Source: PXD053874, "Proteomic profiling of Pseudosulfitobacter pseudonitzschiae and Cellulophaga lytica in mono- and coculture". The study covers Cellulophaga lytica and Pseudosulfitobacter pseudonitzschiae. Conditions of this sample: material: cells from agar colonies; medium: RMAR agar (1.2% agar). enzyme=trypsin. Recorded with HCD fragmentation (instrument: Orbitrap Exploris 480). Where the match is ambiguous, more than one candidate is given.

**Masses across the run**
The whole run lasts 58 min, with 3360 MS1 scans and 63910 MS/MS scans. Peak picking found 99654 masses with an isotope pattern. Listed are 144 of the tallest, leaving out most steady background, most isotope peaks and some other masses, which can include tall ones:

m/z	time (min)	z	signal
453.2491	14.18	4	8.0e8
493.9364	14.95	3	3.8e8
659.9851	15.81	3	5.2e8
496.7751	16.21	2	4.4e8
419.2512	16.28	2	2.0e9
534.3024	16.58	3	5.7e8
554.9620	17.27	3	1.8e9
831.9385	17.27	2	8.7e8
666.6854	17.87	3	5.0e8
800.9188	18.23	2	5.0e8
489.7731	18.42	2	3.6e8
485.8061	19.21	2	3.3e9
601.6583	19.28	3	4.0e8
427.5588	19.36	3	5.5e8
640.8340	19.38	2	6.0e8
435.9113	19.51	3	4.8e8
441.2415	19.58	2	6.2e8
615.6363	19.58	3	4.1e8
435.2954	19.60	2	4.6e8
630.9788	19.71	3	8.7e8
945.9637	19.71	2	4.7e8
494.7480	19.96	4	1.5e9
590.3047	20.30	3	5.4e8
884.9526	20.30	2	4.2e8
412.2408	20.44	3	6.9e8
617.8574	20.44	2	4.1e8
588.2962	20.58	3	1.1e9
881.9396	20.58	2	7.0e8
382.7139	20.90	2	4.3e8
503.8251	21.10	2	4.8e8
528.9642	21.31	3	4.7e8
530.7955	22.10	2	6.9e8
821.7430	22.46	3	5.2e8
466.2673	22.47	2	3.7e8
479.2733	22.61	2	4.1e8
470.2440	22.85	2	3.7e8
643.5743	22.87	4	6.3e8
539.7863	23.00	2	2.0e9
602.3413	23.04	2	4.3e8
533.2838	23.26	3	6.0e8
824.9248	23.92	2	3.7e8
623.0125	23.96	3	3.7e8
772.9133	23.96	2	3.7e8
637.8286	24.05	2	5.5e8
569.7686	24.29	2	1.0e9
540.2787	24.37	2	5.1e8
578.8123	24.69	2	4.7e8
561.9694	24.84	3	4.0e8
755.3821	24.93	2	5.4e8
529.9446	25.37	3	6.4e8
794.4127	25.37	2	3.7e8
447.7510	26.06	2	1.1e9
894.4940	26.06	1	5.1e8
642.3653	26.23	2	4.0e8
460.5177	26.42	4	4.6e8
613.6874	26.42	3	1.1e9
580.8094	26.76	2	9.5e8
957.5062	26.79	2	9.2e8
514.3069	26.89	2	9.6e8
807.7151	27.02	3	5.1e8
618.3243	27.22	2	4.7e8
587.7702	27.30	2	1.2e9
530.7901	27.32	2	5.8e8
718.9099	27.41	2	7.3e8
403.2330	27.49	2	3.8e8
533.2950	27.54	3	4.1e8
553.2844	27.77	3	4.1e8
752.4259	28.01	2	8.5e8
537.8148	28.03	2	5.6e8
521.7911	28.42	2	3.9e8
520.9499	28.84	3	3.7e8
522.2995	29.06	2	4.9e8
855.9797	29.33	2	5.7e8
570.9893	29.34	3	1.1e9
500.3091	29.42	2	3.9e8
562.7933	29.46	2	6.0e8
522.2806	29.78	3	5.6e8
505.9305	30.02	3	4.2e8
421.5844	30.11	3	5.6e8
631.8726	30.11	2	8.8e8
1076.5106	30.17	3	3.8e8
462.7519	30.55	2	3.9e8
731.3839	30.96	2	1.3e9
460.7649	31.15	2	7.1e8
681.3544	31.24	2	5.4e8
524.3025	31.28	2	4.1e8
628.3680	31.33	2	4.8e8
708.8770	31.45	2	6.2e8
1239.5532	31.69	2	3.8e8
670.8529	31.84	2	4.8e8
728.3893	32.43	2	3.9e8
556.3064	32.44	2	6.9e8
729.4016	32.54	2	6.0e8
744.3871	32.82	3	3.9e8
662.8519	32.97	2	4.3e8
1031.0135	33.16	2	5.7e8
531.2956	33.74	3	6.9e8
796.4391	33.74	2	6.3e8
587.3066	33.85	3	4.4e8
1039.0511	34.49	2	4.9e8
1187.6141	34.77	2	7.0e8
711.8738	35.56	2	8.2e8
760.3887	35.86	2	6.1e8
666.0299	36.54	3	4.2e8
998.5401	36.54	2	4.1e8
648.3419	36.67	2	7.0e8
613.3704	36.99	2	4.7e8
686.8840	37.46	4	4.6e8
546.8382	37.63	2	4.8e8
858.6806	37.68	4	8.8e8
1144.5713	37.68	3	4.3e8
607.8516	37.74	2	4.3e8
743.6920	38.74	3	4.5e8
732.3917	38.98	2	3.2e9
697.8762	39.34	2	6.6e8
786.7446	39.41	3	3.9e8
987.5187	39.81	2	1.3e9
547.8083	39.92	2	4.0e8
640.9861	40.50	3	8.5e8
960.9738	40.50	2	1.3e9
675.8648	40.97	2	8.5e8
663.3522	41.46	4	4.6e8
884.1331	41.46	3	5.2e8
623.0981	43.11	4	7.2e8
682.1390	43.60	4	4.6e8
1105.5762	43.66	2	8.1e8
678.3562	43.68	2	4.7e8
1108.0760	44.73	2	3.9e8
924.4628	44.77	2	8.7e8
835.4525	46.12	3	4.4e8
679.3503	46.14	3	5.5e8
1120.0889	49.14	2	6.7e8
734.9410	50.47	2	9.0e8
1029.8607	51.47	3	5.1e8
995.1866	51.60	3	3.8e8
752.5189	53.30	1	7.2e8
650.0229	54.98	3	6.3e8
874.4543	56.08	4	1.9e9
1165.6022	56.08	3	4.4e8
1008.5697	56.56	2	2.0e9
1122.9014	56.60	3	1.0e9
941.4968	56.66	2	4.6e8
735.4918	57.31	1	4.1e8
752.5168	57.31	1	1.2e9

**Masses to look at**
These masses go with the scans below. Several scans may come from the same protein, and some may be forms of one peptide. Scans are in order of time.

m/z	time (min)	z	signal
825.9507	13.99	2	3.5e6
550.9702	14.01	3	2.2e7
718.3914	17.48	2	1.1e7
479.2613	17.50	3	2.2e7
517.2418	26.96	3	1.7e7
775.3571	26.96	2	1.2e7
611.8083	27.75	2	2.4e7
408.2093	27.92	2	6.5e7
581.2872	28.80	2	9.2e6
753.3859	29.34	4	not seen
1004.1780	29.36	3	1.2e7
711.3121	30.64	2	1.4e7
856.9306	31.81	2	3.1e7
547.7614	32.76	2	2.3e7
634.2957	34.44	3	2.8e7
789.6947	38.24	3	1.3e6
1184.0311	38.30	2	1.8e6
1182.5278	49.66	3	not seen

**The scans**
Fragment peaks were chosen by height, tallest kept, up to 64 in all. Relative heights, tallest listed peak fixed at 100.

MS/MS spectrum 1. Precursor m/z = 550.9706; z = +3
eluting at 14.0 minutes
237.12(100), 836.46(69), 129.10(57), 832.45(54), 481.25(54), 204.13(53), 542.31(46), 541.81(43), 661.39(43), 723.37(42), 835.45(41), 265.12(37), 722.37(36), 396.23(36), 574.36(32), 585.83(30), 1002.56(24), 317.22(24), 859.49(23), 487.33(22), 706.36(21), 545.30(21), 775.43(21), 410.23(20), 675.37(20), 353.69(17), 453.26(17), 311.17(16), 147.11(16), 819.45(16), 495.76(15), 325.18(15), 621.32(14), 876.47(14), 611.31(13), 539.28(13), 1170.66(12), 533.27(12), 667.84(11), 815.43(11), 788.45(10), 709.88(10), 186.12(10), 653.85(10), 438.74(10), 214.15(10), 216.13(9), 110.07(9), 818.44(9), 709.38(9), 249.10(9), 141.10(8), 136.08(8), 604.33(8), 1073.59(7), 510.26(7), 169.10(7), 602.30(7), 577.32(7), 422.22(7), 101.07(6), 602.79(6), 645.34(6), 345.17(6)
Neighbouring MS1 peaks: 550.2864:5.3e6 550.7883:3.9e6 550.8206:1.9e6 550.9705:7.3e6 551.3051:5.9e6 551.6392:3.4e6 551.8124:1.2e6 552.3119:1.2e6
Ions assigned:
147.11,y1
204.13,y2
317.22,y3
487.33,y5
574.36,y6
661.39,y7
775.43,y8
832.45,y9
1002.56,y11
1073.59,y12
1170.66,y13
585.83,y13(2+)
216.13,b2
481.25,b4
325.18,b6(2+)
706.36,b7
353.69,b7(2+)
819.45,b8
410.23,b8(2+)
876.47,b9
438.74,b9(2+)
495.76,b10(2+)
539.28,b11(2+)
611.31,b13(2+)
667.84,b14(2+)
129.10,y1-H2O
186.12,y2-H2O
815.43,y9-NH3
577.32,y13-NH3(2+)
709.38,y15-H2O(2+)
709.88,y15-NH3(2+)
345.17,b7-NH3(2+)
602.30,b13-H2O(2+)
602.79,b13-NH3(2+)
453.26,a4
545.30,prec-NH3(3+)
141.10,internal PA-CO
169.10,internal PA
510.26,internal PAGLGN
101.07,imm. Q
110.07,imm. H
Candidates:
1. SKQHPAGLGNSSGLIGK: 99%
Protein: Fumarate reductase/succinate dehydrogenase flavoprotein domain protein (Celly_2588, F0RIR1)

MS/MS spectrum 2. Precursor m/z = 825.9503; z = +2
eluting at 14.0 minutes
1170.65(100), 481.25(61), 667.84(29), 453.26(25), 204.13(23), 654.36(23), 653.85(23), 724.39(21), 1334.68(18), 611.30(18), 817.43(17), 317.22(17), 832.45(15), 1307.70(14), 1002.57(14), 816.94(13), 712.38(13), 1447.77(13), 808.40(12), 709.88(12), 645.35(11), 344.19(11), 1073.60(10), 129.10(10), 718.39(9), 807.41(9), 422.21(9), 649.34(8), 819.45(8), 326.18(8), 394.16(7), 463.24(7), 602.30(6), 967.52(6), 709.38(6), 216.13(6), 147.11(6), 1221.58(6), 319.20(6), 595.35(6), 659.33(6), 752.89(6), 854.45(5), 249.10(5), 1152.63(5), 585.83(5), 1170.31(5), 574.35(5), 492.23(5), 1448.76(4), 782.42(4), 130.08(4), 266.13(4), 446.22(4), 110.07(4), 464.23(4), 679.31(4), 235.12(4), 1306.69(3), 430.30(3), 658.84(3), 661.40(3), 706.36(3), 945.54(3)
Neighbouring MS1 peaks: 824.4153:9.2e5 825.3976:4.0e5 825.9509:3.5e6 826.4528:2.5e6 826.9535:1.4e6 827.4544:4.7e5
The same neutral mass as scan 1, in a different charge state and at about the same time. Recurring here: that scan's y2, y3, y6, y9, y11, y12, y13 and y13(2+).
Ions assigned:
147.11,y1
204.13,y2
317.22,y3
430.30,y4
574.35,y6
832.45,y9
945.54,y10
1002.57,y11
1073.60,y12
1170.65,y13
585.83,y13(2+)
1307.70,y14
654.36,y14(2+)
718.39,y15(2+)
782.42,y16(2+)
216.13,b2
344.19,b3
481.25,b4
649.34,b6
706.36,b7
819.45,b8
1221.58,b13
611.30,b13(2+)
1334.68,b14
667.84,b14(2+)
1447.77,b15
724.39,b15(2+)
752.89,b16(2+)
129.10,y1-H2O
1152.63,y13-H2O
645.35,y14-H2O(2+)
709.38,y15-H2O(2+)
709.88,y15-NH3(2+)
326.18,b3-H2O
463.24,b4-H2O
464.23,b4-NH3
602.30,b13-H2O(2+)
658.84,b14-H2O(2+)
659.33,b14-NH3(2+)
453.26,a4
1306.69,a14
816.94,prec-H2O(2+)
817.43,prec-NH3(2+)
266.13,internal QH
110.07,imm. H
Candidates:
1. SKQHPAGLGNSSGLIGK: 99%
Protein: Fumarate reductase/succinate dehydrogenase flavoprotein domain protein (Celly_2588, F0RIR1)

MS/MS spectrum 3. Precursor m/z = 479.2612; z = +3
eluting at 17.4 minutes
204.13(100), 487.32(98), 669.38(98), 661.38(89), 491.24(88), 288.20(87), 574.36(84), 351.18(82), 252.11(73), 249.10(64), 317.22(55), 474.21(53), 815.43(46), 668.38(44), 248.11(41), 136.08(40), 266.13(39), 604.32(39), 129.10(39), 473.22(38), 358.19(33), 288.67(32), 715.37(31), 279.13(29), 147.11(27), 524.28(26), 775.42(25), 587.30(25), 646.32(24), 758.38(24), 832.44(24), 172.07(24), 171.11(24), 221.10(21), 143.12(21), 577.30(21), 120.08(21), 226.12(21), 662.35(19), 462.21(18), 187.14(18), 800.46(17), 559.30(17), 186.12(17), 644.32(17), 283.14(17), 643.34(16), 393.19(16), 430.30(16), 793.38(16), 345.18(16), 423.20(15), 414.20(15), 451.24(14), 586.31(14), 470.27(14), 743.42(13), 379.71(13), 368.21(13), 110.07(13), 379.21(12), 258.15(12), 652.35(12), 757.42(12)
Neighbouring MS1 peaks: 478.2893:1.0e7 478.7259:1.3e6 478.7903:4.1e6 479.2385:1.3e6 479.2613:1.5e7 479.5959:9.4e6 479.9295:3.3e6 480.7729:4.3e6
Against scan 2, this peptide measures about 215.12 Da lighter. The peaks in common include that scan's y1, y2, y3, y4, y6 and y9. Moved by the same mass: scan 2's b4 to 266.13 (b2 here), b7 to 491.24 (b5 here), b8 to 604.32 (b6 here).
Ions assigned:
147.11,y1
204.13,y2
317.22,y3
430.30,y4
487.32,y5
574.36,y6
775.42,y8
832.44,y9
266.13,b2
491.24,b5
604.32,b6
129.10,y1-H2O
186.12,y2-H2O
757.42,y8-H2O
379.21,y8-H2O(2+)
379.71,y8-NH3(2+)
815.43,y9-NH3
248.11,b2-H2O
249.10,b2-NH3
473.22,b5-H2O
474.21,b5-NH3
586.31,b6-H2O
587.30,b6-NH3
644.32,b7-NH3
423.20,b9-NH3(2+)
143.12,internal GL-CO
171.11,internal GL
172.07,internal GN
226.12,internal PAG
258.15,internal SGL
345.18,internal SSGL
110.07,imm. H
Candidates:
1. QHPAGLGNSSGLIGK: 99%
Protein: Fumarate reductase/succinate dehydrogenase flavoprotein domain protein (Celly_2588, F0RIR1)

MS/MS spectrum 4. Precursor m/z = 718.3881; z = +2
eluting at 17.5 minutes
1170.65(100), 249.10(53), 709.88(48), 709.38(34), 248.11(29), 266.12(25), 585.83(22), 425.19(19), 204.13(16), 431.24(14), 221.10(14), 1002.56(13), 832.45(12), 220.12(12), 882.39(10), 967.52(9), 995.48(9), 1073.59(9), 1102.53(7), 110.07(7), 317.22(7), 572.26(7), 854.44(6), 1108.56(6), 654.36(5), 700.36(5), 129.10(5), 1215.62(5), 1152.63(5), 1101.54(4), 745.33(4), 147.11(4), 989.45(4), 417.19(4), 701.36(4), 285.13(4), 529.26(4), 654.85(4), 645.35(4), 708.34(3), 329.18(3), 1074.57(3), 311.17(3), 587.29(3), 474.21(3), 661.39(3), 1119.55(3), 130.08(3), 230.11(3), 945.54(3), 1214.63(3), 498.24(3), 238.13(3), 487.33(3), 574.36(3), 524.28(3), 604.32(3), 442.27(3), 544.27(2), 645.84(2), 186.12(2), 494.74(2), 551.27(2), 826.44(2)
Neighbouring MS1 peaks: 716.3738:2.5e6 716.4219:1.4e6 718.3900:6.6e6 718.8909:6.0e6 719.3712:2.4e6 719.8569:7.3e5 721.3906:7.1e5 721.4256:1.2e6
The same neutral mass as scan 3, at another charge and at about the same time. Recurring here: that scan's b2, b6, y1, y2, y3, y5, y6 and y9.
Ions assigned:
147.11,y1
204.13,y2
317.22,y3
487.33,y5
574.36,y6
661.39,y7
832.45,y9
945.54,y10
1002.56,y11
1073.59,y12
1170.65,y13
585.83,y13(2+)
654.36,y14(2+)
266.12,b2
604.32,b6
1119.55,b12
129.10,y1-H2O
186.12,y2-H2O
1152.63,y13-H2O
645.35,y14-H2O(2+)
248.11,b2-H2O
249.10,b2-NH3
417.19,b4-NH3
474.21,b5-NH3
587.29,b6-NH3
989.45,b11-NH3
494.74,b11-H2O(2+)
1101.54,b12-H2O
1102.53,b12-NH3
551.27,b12-H2O(2+)
1214.63,b13-H2O
1215.62,b13-NH3
238.13,a2
709.38,prec-H2O(2+)
709.88,prec-NH3(2+)
110.07,imm. H
Candidates:
1. QHPAGLGNSSGLIGK: 99%
Protein: Fumarate reductase/succinate dehydrogenase flavoprotein domain protein (Celly_2588, F0RIR1)

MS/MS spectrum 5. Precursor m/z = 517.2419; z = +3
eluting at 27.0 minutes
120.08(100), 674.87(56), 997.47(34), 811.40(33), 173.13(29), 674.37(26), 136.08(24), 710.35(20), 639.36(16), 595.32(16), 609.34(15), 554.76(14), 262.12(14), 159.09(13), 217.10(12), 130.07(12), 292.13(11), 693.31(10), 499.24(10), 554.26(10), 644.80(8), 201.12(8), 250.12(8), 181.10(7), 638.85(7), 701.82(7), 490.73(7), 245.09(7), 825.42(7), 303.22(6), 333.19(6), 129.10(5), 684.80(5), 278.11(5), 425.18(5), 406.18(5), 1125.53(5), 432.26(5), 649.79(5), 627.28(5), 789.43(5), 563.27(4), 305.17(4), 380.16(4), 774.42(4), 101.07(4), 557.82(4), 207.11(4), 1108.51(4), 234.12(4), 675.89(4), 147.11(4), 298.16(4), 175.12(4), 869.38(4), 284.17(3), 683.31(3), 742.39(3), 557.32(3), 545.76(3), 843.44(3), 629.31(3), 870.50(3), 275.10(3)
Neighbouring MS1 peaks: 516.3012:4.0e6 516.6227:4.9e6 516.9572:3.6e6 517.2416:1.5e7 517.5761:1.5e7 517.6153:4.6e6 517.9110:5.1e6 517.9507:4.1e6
Ions assigned:
147.11,y1
303.22,y2
432.26,y3
595.32,y4
298.16,y4(2+)
710.35,y5
811.40,y6
997.47,y7
499.24,y7(2+)
1125.53,y8
563.27,y8(2+)
644.80,y9(2+)
701.82,y10(2+)
262.12,b2
425.18,b3
129.10,y1-H2O
490.73,y7-NH3(2+)
1108.51,y8-NH3
554.26,y8-H2O(2+)
554.76,y8-NH3(2+)
245.09,b2-NH3
234.12,a2
250.12,internal NY-CO
278.11,internal NY
292.13,internal YQ
101.07,imm. Q
120.08,imm. F
136.08,imm. Y
159.09,imm. W
Candidates:
1. FNYQWTDYERK: 99%
Protein: Fumarate reductase/succinate dehydrogenase flavoprotein domain protein (Celly_2588, F0RIR1)

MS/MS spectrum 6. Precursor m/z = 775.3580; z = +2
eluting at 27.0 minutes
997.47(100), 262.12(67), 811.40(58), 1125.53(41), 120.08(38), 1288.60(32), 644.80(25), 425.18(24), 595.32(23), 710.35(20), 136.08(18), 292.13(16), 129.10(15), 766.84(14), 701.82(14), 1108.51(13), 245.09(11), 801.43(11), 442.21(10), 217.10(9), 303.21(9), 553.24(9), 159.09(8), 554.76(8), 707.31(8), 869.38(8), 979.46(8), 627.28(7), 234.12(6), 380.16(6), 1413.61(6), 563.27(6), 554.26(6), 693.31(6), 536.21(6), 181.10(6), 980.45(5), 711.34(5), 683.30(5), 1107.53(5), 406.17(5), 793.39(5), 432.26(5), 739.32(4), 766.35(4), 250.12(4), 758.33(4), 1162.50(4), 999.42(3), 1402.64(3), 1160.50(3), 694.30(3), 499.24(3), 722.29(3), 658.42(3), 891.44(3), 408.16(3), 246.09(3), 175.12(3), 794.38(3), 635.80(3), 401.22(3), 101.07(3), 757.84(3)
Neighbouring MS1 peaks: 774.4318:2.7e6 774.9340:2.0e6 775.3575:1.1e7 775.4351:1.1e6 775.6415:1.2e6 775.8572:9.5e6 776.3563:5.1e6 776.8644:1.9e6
The same neutral mass as scan 5, at another charge and at about the same time. Shared peaks include scan 5's y5, y6, y7, y7(2+), y8, y8(2+), y9(2+) and y10(2+).
Ions assigned:
303.21,y2
432.26,y3
595.32,y4
710.35,y5
811.40,y6
997.47,y7
499.24,y7(2+)
1125.53,y8
563.27,y8(2+)
1288.60,y9
644.80,y9(2+)
1402.64,y10
701.82,y10(2+)
262.12,b2
425.18,b3
553.24,b4
739.32,b5
129.10,y1-H2O
693.31,y5-NH3
793.39,y6-H2O
979.46,y7-H2O
980.45,y7-NH3
1107.53,y8-H2O
1108.51,y8-NH3
554.26,y8-H2O(2+)
554.76,y8-NH3(2+)
635.80,y9-H2O(2+)
245.09,b2-NH3
408.16,b3-NH3
536.21,b4-NH3
722.29,b5-NH3
234.12,a2
766.35,prec-H2O(2+)
766.84,prec-NH3(2+)
292.13,internal YQ
406.17,internal NYQ
101.07,imm. Q
120.08,imm. F
136.08,imm. Y
159.09,imm. W
Candidates:
1. FNYQWTDYERK: 99%
Protein: Fumarate reductase/succinate dehydrogenase flavoprotein domain protein (Celly_2588, F0RIR1)

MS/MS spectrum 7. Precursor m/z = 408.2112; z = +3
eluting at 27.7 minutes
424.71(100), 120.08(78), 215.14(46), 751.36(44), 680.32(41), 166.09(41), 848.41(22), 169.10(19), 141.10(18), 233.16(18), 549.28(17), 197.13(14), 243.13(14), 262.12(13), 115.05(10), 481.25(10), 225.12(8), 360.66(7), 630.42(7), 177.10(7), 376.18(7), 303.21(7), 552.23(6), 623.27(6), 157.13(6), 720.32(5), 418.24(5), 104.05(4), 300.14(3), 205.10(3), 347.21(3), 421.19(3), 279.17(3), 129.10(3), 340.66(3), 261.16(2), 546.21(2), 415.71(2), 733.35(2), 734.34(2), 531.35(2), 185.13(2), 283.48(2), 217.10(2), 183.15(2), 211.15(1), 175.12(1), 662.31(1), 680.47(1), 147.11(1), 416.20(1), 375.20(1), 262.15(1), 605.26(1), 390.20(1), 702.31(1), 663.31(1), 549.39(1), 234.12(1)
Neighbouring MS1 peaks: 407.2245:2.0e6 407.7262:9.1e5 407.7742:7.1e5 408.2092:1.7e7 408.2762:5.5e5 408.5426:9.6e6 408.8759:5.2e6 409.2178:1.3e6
Ions assigned:
147.11,y1
303.21,y2
418.24,y3
549.28,y4
680.32,y5
340.66,y5(2+)
751.36,y6
376.18,y6(2+)
848.41,y7
424.71,y7(2+)
481.25,y8(2+)
115.05,b2
262.12,b3
375.20,b4
129.10,y1-H2O
662.31,y5-H2O
733.35,y6-H2O
734.34,y6-NH3
415.71,y7-H2O(2+)
416.20,y7-NH3(2+)
234.12,a3
347.21,a4
141.10,internal PA-CO
169.10,internal PA
177.10,internal GF-CO
183.15,internal IP-CO
205.10,internal GF
211.15,internal IP
233.16,internal FI-CO
261.16,internal FI
300.14,internal PAM
546.21,internal PAMMD
104.05,imm. M
120.08,imm. F
Candidates:
1. GGFIPAMMDRK: 90%
Protein: Fumarate reductase/succinate dehydrogenase flavoprotein domain protein (Celly_2588, F0RIR1)

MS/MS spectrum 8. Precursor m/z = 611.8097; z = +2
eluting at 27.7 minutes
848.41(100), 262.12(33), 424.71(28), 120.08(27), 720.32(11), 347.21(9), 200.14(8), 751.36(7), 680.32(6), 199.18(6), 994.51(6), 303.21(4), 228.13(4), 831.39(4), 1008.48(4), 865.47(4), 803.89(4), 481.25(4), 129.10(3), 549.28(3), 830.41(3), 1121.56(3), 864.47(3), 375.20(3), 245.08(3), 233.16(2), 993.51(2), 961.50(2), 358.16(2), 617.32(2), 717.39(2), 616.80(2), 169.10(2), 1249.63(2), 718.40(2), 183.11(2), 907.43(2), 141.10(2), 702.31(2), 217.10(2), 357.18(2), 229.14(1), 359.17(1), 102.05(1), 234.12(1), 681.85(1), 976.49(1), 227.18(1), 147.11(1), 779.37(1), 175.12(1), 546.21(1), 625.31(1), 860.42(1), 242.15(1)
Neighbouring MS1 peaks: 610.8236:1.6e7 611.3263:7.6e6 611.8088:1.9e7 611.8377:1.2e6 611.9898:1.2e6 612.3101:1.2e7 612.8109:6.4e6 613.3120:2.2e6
Same neutral mass as scan 7, at another charge and at about the same time. Recurring here: that scan's y1, y2, y4, y5, y6, y7, y7(2+) and y8(2+).
Ions assigned:
147.11,y1
303.21,y2
549.28,y4
680.32,y5
751.36,y6
848.41,y7
424.71,y7(2+)
961.50,y8
481.25,y8(2+)
262.12,b3
375.20,b4
129.10,y1-H2O
830.41,y7-H2O
831.39,y7-NH3
234.12,a3
347.21,a4
141.10,internal PA-CO
169.10,internal PA
546.21,internal PAMMD
702.31,internal PAMMDR
120.08,imm. F
Candidates:
1. GGFIPAMMDRK: 99%
Protein: Fumarate reductase/succinate dehydrogenase flavoprotein domain protein (Celly_2588, F0RIR1)
Likely co-fragmented peptide: LIDEIQLTQEKMSER (3+, m/z 611.65): y1 175.12, b2 227.18, y6 779.37, y7 907.43, y8 1008.48, y9 1121.56, y10 1249.63

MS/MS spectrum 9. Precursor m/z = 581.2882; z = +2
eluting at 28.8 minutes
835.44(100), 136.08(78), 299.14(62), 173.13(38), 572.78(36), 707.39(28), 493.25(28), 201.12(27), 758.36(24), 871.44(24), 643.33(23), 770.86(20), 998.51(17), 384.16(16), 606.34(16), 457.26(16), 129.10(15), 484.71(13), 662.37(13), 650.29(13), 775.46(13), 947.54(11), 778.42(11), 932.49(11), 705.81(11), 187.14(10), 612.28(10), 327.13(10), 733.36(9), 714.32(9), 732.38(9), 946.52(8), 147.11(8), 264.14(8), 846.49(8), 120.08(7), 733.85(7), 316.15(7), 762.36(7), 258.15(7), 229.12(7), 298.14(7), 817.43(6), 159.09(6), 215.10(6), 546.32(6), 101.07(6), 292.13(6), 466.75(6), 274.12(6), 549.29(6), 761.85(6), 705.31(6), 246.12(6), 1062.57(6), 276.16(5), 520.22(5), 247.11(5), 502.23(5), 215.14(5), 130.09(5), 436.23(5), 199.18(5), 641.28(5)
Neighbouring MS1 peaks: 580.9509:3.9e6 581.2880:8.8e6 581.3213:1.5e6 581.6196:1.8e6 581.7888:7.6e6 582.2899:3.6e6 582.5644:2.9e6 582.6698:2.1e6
Ions assigned:
436.23,y4
493.25,y5
606.34,y6
707.39,y7
778.42,y8
835.44,y9
998.51,y10
327.13,b2
384.16,b3
817.43,y9-H2O
299.14,a2
572.78,prec-NH3(2+)
187.14,internal TL-CO
215.14,internal TL
292.13,internal YGA
120.08,imm. F
136.08,imm. Y
Candidates:
1. YYGATLGFGGR: 99%
Protein: Fumarate reductase/succinate dehydrogenase flavoprotein domain protein (Celly_2588, F0RIR1)

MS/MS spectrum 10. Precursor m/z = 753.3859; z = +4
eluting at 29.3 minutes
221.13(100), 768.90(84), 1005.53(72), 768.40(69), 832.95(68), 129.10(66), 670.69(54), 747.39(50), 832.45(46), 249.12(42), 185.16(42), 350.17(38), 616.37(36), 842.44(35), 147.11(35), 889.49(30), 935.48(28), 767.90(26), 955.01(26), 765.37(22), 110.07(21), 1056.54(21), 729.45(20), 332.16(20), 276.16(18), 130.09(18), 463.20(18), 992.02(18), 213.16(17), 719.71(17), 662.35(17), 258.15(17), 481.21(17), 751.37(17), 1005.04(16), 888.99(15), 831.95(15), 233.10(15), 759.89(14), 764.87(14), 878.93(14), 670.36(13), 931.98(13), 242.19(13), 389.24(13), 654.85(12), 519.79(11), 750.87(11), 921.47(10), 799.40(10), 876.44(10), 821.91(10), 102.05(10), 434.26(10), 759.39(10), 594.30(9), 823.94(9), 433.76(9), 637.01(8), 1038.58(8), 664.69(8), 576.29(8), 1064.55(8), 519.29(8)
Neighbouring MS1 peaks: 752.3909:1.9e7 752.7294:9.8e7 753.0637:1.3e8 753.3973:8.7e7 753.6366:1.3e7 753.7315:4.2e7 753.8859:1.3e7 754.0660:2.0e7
Ions assigned:
662.35,y6
799.40,y7
654.85,y12(2+)
832.45,y15(2+)
842.44,y23(3+)
213.16,b2
823.94,y15-NH3(2+)
185.16,a2
242.19,a3
102.05,imm. E
110.07,imm. H
832.95,y15(2+) isotope
Candidates:
1. VLGDTPTAEQDYGLNKPGEIIHEVGTTR: 60%
Protein: Fumarate reductase/succinate dehydrogenase flavoprotein domain protein (Celly_2588, F0RIR1), if the peptide is right
Likely co-fragmented peptide: TFTMIKPDGVENGHIGGILEK (3+, m/z 752.73): y1 147.11, b2 249.12, y2 276.16, b3 350.17, y3 389.24, b4 481.21, b5 594.30, y6 616.37, y7 729.45

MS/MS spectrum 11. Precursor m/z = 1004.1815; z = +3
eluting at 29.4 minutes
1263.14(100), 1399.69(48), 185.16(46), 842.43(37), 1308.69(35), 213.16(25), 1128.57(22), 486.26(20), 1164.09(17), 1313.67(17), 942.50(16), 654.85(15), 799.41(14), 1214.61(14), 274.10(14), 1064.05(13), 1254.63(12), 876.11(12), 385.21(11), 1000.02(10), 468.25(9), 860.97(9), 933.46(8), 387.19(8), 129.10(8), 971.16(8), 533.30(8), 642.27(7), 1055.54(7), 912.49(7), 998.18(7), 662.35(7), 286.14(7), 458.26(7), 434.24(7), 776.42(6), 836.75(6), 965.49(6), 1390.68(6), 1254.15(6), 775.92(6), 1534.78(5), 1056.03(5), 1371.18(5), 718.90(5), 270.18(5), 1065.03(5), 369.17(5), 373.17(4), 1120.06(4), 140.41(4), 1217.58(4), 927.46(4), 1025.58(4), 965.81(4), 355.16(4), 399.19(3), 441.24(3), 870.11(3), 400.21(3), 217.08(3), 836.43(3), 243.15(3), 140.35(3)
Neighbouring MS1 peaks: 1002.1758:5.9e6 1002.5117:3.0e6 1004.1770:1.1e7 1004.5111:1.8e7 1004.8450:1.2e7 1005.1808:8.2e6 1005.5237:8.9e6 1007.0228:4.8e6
Ions assigned:
434.24,y4
533.30,y5
662.35,y6
799.41,y7
400.21,y7(2+)
912.49,y8
1025.58,y9
1308.69,y12
654.85,y12(2+)
718.90,y13(2+)
775.92,y14(2+)
860.97,y16(2+)
942.50,y17(2+)
1000.02,y18(2+)
1064.05,y19(2+)
1128.57,y20(2+)
1164.09,y21(2+)
1214.61,y22(2+)
1263.14,y23(2+)
1313.67,y24(2+)
1371.18,y25(2+)
1399.69,y26(2+)
933.46,y26(3+)
971.16,y27(3+)
213.16,b2
270.18,b3
385.21,b4
486.26,b5
1055.54,y19-NH3(2+)
1120.06,y20-NH3(2+)
1254.63,y23-NH3(2+)
1390.68,y26-H2O(2+)
468.25,b5-H2O
185.16,a2
458.26,a5
998.18,prec-H2O(3+)
217.08,internal DT
243.15,internal NK
274.10,internal GDT
286.14,internal LGD
387.19,internal LGDT
399.19,internal PTAE
642.27,internal PTAEQD
776.42,y14(2+) isotope
Candidates:
1. VLGDTPTAEQDYGLNKPGEIIHEVGTTR: 99%
Protein: Fumarate reductase/succinate dehydrogenase flavoprotein domain protein (Celly_2588, F0RIR1)

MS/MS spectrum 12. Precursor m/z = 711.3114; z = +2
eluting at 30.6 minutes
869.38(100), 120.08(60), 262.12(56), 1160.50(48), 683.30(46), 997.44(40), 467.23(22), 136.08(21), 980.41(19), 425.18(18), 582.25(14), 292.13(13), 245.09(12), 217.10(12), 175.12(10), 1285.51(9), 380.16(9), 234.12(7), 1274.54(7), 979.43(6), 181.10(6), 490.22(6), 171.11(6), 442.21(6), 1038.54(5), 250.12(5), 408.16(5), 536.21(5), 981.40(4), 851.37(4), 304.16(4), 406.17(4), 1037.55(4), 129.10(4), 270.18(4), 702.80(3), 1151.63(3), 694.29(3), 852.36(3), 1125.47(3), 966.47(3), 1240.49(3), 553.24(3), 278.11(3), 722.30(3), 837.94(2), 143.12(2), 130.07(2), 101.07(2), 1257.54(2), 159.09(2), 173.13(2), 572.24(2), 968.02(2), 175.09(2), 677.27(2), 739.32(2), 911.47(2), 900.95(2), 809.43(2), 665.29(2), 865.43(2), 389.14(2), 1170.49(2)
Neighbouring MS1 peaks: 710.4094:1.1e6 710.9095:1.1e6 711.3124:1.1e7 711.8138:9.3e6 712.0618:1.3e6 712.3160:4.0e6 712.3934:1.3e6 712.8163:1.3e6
Against scan 6, the neutral mass is about 128.09 Da lighter. The peaks in common include scan 6's b2, b3, b4 and b5. Moved by the same mass: scan 6's y2 to 175.12 (y1 here), y3 to 304.16 (y2 here), y4 to 467.23 (y3 here), y5 to 582.25 (y4 here), y6 to 683.30 (y5 here).
Ions assigned:
175.12,y1
304.16,y2
467.23,y3
582.25,y4
683.30,y5
869.38,y6
997.44,y7
1160.50,y8
1274.54,y9
262.12,b2
425.18,b3
553.24,b4
739.32,b5
665.29,y5-H2O
851.37,y6-H2O
852.36,y6-NH3
979.43,y7-H2O
980.41,y7-NH3
490.22,y7-H2O(2+)
572.24,y8-NH3(2+)
245.09,b2-NH3
408.16,b3-NH3
536.21,b4-NH3
722.30,b5-NH3
234.12,a2
702.80,prec-NH3(2+)
250.12,internal NY-CO
278.11,internal NY
292.13,internal YQ
406.17,internal NYQ
101.07,imm. Q
120.08,imm. F
136.08,imm. Y
159.09,imm. W
Candidates:
1. FNYQWTDYER: 99%
Protein: Fumarate reductase/succinate dehydrogenase flavoprotein domain protein (Celly_2588, F0RIR1)

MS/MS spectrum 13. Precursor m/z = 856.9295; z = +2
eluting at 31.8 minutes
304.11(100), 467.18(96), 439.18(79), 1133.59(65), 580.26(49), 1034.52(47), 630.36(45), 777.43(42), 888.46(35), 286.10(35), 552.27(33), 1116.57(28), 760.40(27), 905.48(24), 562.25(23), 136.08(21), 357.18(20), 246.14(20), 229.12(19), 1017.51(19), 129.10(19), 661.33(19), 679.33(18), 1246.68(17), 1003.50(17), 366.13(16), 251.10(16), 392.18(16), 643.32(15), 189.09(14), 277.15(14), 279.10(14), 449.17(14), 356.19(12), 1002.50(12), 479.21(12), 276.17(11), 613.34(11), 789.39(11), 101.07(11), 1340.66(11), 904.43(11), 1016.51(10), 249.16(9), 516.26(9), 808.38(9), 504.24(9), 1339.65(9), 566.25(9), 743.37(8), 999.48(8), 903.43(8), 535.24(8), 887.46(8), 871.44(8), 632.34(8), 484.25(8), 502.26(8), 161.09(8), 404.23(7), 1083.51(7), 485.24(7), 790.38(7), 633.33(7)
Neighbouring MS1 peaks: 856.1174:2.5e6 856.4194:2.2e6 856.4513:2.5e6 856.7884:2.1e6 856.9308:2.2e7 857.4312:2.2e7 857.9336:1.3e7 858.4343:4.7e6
Ions assigned:
246.14,y2
502.26,y4
630.36,y5
777.43,y6
905.48,y7
1034.52,y8
1133.59,y9
1246.68,y10
189.09,b2
304.11,b3
467.18,b4
580.26,b5
679.33,b6
808.38,b7
1083.51,b9
1339.65,b11
229.12,y2-NH3
356.19,y3-H2O
357.18,y3-NH3
484.25,y4-H2O
485.24,y4-NH3
613.34,y5-NH3
760.40,y6-NH3
888.46,y7-NH3
1016.51,y8-H2O
1017.51,y8-NH3
1116.57,y9-NH3
286.10,b3-H2O
449.17,b4-H2O
562.25,b5-H2O
161.09,a2
439.18,a4
552.27,a5
249.16,internal YI-CO
251.10,internal DY-CO
276.17,internal FK
277.15,internal YI
279.10,internal DY
366.13,internal SDY
392.18,internal DYI
404.23,internal QFK
479.21,internal SDYI
504.24,internal VEQF
101.07,imm. Q
136.08,imm. Y
1340.66,b11 isotope
Candidates:
1. TSDYIVEQFKQQNI: 99%
Protein: Fumarate reductase/succinate dehydrogenase flavoprotein domain protein (Celly_2588, F0RIR1)

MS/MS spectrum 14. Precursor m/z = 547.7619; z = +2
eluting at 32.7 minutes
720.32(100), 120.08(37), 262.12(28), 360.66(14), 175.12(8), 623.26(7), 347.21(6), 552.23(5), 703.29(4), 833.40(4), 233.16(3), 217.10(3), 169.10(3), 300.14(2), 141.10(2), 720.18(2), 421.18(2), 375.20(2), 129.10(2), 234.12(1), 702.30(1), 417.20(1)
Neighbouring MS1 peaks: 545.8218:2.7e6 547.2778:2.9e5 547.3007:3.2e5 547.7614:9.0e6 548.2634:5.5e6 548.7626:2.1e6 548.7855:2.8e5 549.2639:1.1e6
Against scan 8, this peptide measures about 128.10 Da lighter. Recurring here: scan 8's b3 and b4. Shifted by that mass: scan 8's y2 to 175.12 (y1 here), y4 to 421.18 (y3 here), y5 to 552.23 (y4 here), y6 to 623.26 (y5 here), y7 to 720.32 (y6 here).
Ions assigned:
175.12,y1
421.18,y3
552.23,y4
623.26,y5
720.32,y6
360.66,y6(2+)
833.40,y7
417.20,y7(2+)
262.12,b3
375.20,b4
702.30,y6-H2O
703.29,y6-NH3
234.12,a3
347.21,a4
141.10,internal PA-CO
169.10,internal PA
300.14,internal PAM
120.08,imm. F
Candidates:
1. GGFIPAMMDR: 99%
Protein: Fumarate reductase/succinate dehydrogenase flavoprotein domain protein (Celly_2588, F0RIR1)

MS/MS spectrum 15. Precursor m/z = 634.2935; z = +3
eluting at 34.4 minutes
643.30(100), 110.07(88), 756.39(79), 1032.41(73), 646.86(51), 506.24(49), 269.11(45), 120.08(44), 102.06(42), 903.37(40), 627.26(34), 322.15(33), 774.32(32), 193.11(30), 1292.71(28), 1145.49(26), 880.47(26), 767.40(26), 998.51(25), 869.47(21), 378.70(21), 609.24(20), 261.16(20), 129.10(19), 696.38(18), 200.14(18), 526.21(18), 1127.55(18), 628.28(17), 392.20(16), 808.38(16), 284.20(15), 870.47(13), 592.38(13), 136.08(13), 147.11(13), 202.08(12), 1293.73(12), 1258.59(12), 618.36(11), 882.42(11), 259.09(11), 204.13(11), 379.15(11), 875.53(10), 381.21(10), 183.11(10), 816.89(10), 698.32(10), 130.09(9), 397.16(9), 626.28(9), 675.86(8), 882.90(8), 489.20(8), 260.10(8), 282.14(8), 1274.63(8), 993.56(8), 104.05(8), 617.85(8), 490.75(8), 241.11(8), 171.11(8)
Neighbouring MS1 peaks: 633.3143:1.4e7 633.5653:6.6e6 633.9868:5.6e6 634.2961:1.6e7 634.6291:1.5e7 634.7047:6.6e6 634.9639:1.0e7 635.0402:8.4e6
Ions assigned:
147.11,y1
204.13,y2
261.16,y3
392.20,y4
506.24,y5
643.30,y6
322.15,y6(2+)
756.39,y7
378.70,y7(2+)
869.47,y8
998.51,y9
1127.55,y10
1274.63,y11
816.89,y14(2+)
882.42,y15(2+)
269.11,b2
397.16,b3
526.21,b4
627.26,b5
774.32,b6
903.37,b7
1032.41,b8
1145.49,b9
1258.59,b10
698.32,b11(2+)
129.10,y1-H2O
130.09,y1-NH3
490.75,y9-H2O(2+)
808.38,y14-NH3(2+)
609.24,b5-H2O
241.11,a2
259.09,internal EE
260.10,internal MQ
102.06,imm. E
104.05,imm. M
110.07,imm. H
120.08,imm. F
Candidates:
1. HMQETFEEIIHNMGGK: 99%
Protein: Fumarate reductase/succinate dehydrogenase flavoprotein domain protein (Celly_2588, F0RIR1)
Likely co-fragmented peptide: QVAVLVPTTILAFQHHK (3+, m/z 634.71): y6 767.40, y7 880.47, y8 993.56, y11 1292.71

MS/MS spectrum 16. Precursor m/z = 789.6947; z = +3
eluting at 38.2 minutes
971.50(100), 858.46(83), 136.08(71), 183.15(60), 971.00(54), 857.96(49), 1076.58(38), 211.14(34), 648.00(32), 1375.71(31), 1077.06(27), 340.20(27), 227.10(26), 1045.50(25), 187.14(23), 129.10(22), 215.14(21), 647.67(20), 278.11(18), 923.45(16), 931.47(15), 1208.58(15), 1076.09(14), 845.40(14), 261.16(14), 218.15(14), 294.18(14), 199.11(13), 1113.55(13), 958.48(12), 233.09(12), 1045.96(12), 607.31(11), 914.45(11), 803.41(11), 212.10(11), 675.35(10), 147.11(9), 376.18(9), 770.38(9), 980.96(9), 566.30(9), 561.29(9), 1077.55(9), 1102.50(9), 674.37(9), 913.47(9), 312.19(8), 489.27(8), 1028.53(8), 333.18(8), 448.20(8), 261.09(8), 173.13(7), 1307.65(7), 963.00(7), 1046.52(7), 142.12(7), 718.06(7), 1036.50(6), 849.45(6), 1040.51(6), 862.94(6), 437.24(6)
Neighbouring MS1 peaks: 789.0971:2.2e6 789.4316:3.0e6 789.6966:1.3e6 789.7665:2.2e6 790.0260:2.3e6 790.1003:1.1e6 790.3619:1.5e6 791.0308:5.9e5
Ions assigned:
147.11,y1
261.16,y2
376.18,y3
489.27,y4
675.35,y5
958.48,y7
1045.50,y8
1208.58,y9
1307.65,y10
845.40,y14(2+)
923.45,y16(2+)
980.96,y17(2+)
1102.50,y19(2+)
278.11,b2
129.10,y1-H2O
261.09,b2-NH3
136.08,imm. Y
Candidates:
1. YNEDGVGGMHVYSPWWLDNK: 90%
Protein: Fumarate reductase/succinate dehydrogenase flavoprotein domain protein (Celly_2588, F0RIR1)

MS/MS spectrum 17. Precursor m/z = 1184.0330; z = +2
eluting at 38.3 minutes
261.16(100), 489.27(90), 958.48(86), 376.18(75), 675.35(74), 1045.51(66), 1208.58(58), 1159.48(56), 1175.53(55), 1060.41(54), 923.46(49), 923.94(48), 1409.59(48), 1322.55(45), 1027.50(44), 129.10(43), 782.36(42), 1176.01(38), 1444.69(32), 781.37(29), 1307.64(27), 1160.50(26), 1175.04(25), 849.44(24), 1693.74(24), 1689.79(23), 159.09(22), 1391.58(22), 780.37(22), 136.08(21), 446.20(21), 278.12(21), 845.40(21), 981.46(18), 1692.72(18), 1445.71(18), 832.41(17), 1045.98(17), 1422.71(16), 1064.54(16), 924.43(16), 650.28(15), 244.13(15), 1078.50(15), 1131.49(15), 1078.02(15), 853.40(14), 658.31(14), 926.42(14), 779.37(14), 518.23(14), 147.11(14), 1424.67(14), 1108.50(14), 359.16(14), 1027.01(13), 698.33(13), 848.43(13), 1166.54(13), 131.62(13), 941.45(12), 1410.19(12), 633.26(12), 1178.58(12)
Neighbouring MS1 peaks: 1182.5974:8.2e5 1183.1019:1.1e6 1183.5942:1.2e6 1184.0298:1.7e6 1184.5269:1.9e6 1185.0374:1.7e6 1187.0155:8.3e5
Same neutral mass as scan 16, at another charge and at about the same time. The peaks in common include scan 16's y4, y5, y7, y8, y9, y10, y14(2+) and y16(2+).
Ions assigned:
147.11,y1
261.16,y2
376.18,y3
489.27,y4
675.35,y5
958.48,y7
1045.51,y8
1208.58,y9
1307.64,y10
1444.69,y11
1689.79,y14
845.40,y14(2+)
923.46,y16(2+)
278.12,b2
1060.41,b10
1159.48,b11
1322.55,b12
1409.59,b13
1692.72,b15
129.10,y1-H2O
244.13,y2-NH3
359.16,y3-NH3
658.31,y5-NH3
941.45,y7-NH3
1027.50,y8-H2O
779.37,y12-H2O(2+)
1391.58,b13-H2O
1131.49,a11
1175.04,prec-H2O(2+)
1175.53,prec-NH3(2+)
698.33,internal PWWLD
136.08,imm. Y
159.09,imm. W
1693.74,b15 isotope
Candidates:
1. YNEDGVGGMHVYSPWWLDNK: 99%
Protein: Fumarate reductase/succinate dehydrogenase flavoprotein domain protein (Celly_2588, F0RIR1)

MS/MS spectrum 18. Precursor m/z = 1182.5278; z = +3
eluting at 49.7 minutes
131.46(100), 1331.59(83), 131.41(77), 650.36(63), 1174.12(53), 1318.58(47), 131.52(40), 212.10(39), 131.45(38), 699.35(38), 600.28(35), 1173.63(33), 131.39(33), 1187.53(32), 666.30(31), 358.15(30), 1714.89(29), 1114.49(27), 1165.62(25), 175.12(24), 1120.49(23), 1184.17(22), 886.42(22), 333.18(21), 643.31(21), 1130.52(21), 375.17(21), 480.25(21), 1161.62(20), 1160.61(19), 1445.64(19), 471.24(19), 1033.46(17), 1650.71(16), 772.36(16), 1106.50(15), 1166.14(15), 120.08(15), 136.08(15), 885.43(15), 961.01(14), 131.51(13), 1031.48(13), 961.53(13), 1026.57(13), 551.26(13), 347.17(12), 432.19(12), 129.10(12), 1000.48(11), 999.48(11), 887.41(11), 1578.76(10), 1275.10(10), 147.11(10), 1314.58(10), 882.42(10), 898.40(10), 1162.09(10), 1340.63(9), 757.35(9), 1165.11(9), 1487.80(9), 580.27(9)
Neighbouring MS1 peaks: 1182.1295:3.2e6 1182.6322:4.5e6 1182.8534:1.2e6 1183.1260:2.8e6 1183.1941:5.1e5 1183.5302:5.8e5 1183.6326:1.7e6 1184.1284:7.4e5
Ions assigned:
147.11,y1
333.18,y3
480.25,y4
643.31,y5
772.36,y6
1033.46,y8
1120.49,y9
1331.59,y11
666.30,y11(2+)
1445.64,y12
1114.49,y19(2+)
358.15,b3
471.24,b4
600.28,b5
699.35,b6
885.43,b7
999.48,b9
1130.52,b10
1187.53,b11
1318.58,b12
129.10,y1-H2O
1314.58,y11-NH3
375.17,internal PNY
432.19,internal PNYG
120.08,imm. F
136.08,imm. Y
1000.48,b9 isotope
Candidates:
1. GYHIEVWGGMGMPNYGFGFNPNSFNEYFGEK: 90%
Protein: Fumarate reductase/succinate dehydrogenase flavoprotein domain protein (Celly_2588, F0RIR1)

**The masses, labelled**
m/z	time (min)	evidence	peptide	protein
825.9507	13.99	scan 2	SKQHPAGLGNSSGLIGK	Fumarate reductase/succinate dehydrogenase flavoprotein domain protein (F0RIR1)
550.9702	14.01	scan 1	SKQHPAGLGNSSGLIGK	Fumarate reductase/succinate dehydrogenase flavoprotein domain protein (F0RIR1)
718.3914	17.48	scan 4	QHPAGLGNSSGLIGK	Fumarate reductase/succinate dehydrogenase flavoprotein domain protein (F0RIR1)
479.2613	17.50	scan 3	QHPAGLGNSSGLIGK	Fumarate reductase/succinate dehydrogenase flavoprotein domain protein (F0RIR1)
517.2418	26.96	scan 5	FNYQWTDYERK	Fumarate reductase/succinate dehydrogenase flavoprotein domain protein (F0RIR1)
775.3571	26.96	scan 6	FNYQWTDYERK	Fumarate reductase/succinate dehydrogenase flavoprotein domain protein (F0RIR1)
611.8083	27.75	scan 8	GGFIPAMMDRK	Fumarate reductase/succinate dehydrogenase flavoprotein domain protein (F0RIR1)
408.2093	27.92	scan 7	GGFIPAMMDRK	Fumarate reductase/succinate dehydrogenase flavoprotein domain protein (F0RIR1)
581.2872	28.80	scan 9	YYGATLGFGGR	Fumarate reductase/succinate dehydrogenase flavoprotein domain protein (F0RIR1)
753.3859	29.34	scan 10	VLGDTPTAEQDYGLNKPGEIIHEVGTTR (uncertain)	Fumarate reductase/succinate dehydrogenase flavoprotein domain protein (F0RIR1), if the peptide is right
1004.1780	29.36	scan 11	VLGDTPTAEQDYGLNKPGEIIHEVGTTR	Fumarate reductase/succinate dehydrogenase flavoprotein domain protein (F0RIR1)
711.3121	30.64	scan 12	FNYQWTDYER	Fumarate reductase/succinate dehydrogenase flavoprotein domain protein (F0RIR1)
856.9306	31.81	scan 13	TSDYIVEQFKQQNI	Fumarate reductase/succinate dehydrogenase flavoprotein domain protein (F0RIR1)
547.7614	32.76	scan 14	GGFIPAMMDR	Fumarate reductase/succinate dehydrogenase flavoprotein domain protein (F0RIR1)
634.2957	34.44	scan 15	HMQETFEEIIHNMGGK	Fumarate reductase/succinate dehydrogenase flavoprotein domain protein (F0RIR1)
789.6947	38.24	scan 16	YNEDGVGGMHVYSPWWLDNK	Fumarate reductase/succinate dehydrogenase flavoprotein domain protein (F0RIR1)
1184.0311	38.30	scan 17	YNEDGVGGMHVYSPWWLDNK	Fumarate reductase/succinate dehydrogenase flavoprotein domain protein (F0RIR1)
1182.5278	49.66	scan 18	GYHIEVWGGMGMPNYGFGFNPNSFNEYFGEK	Fumarate reductase/succinate dehydrogenase flavoprotein domain protein (F0RIR1)

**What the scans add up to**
- Scans 1, 2, 3, 4, 5, 6, 7, 8, 9, 11, 12, 13, 14, 15, 16, 17 and 18: 12 peptides of Fumarate reductase/succinate dehydrogenase flavoprotein domain protein (Celly_2588, F0RIR1). These scans cover residues 305-321, 332-342, 344-363, 370-400, 415-425, 453-463, 467-510 and 559-572 of its 572 residues. Scan 10 may belong here too.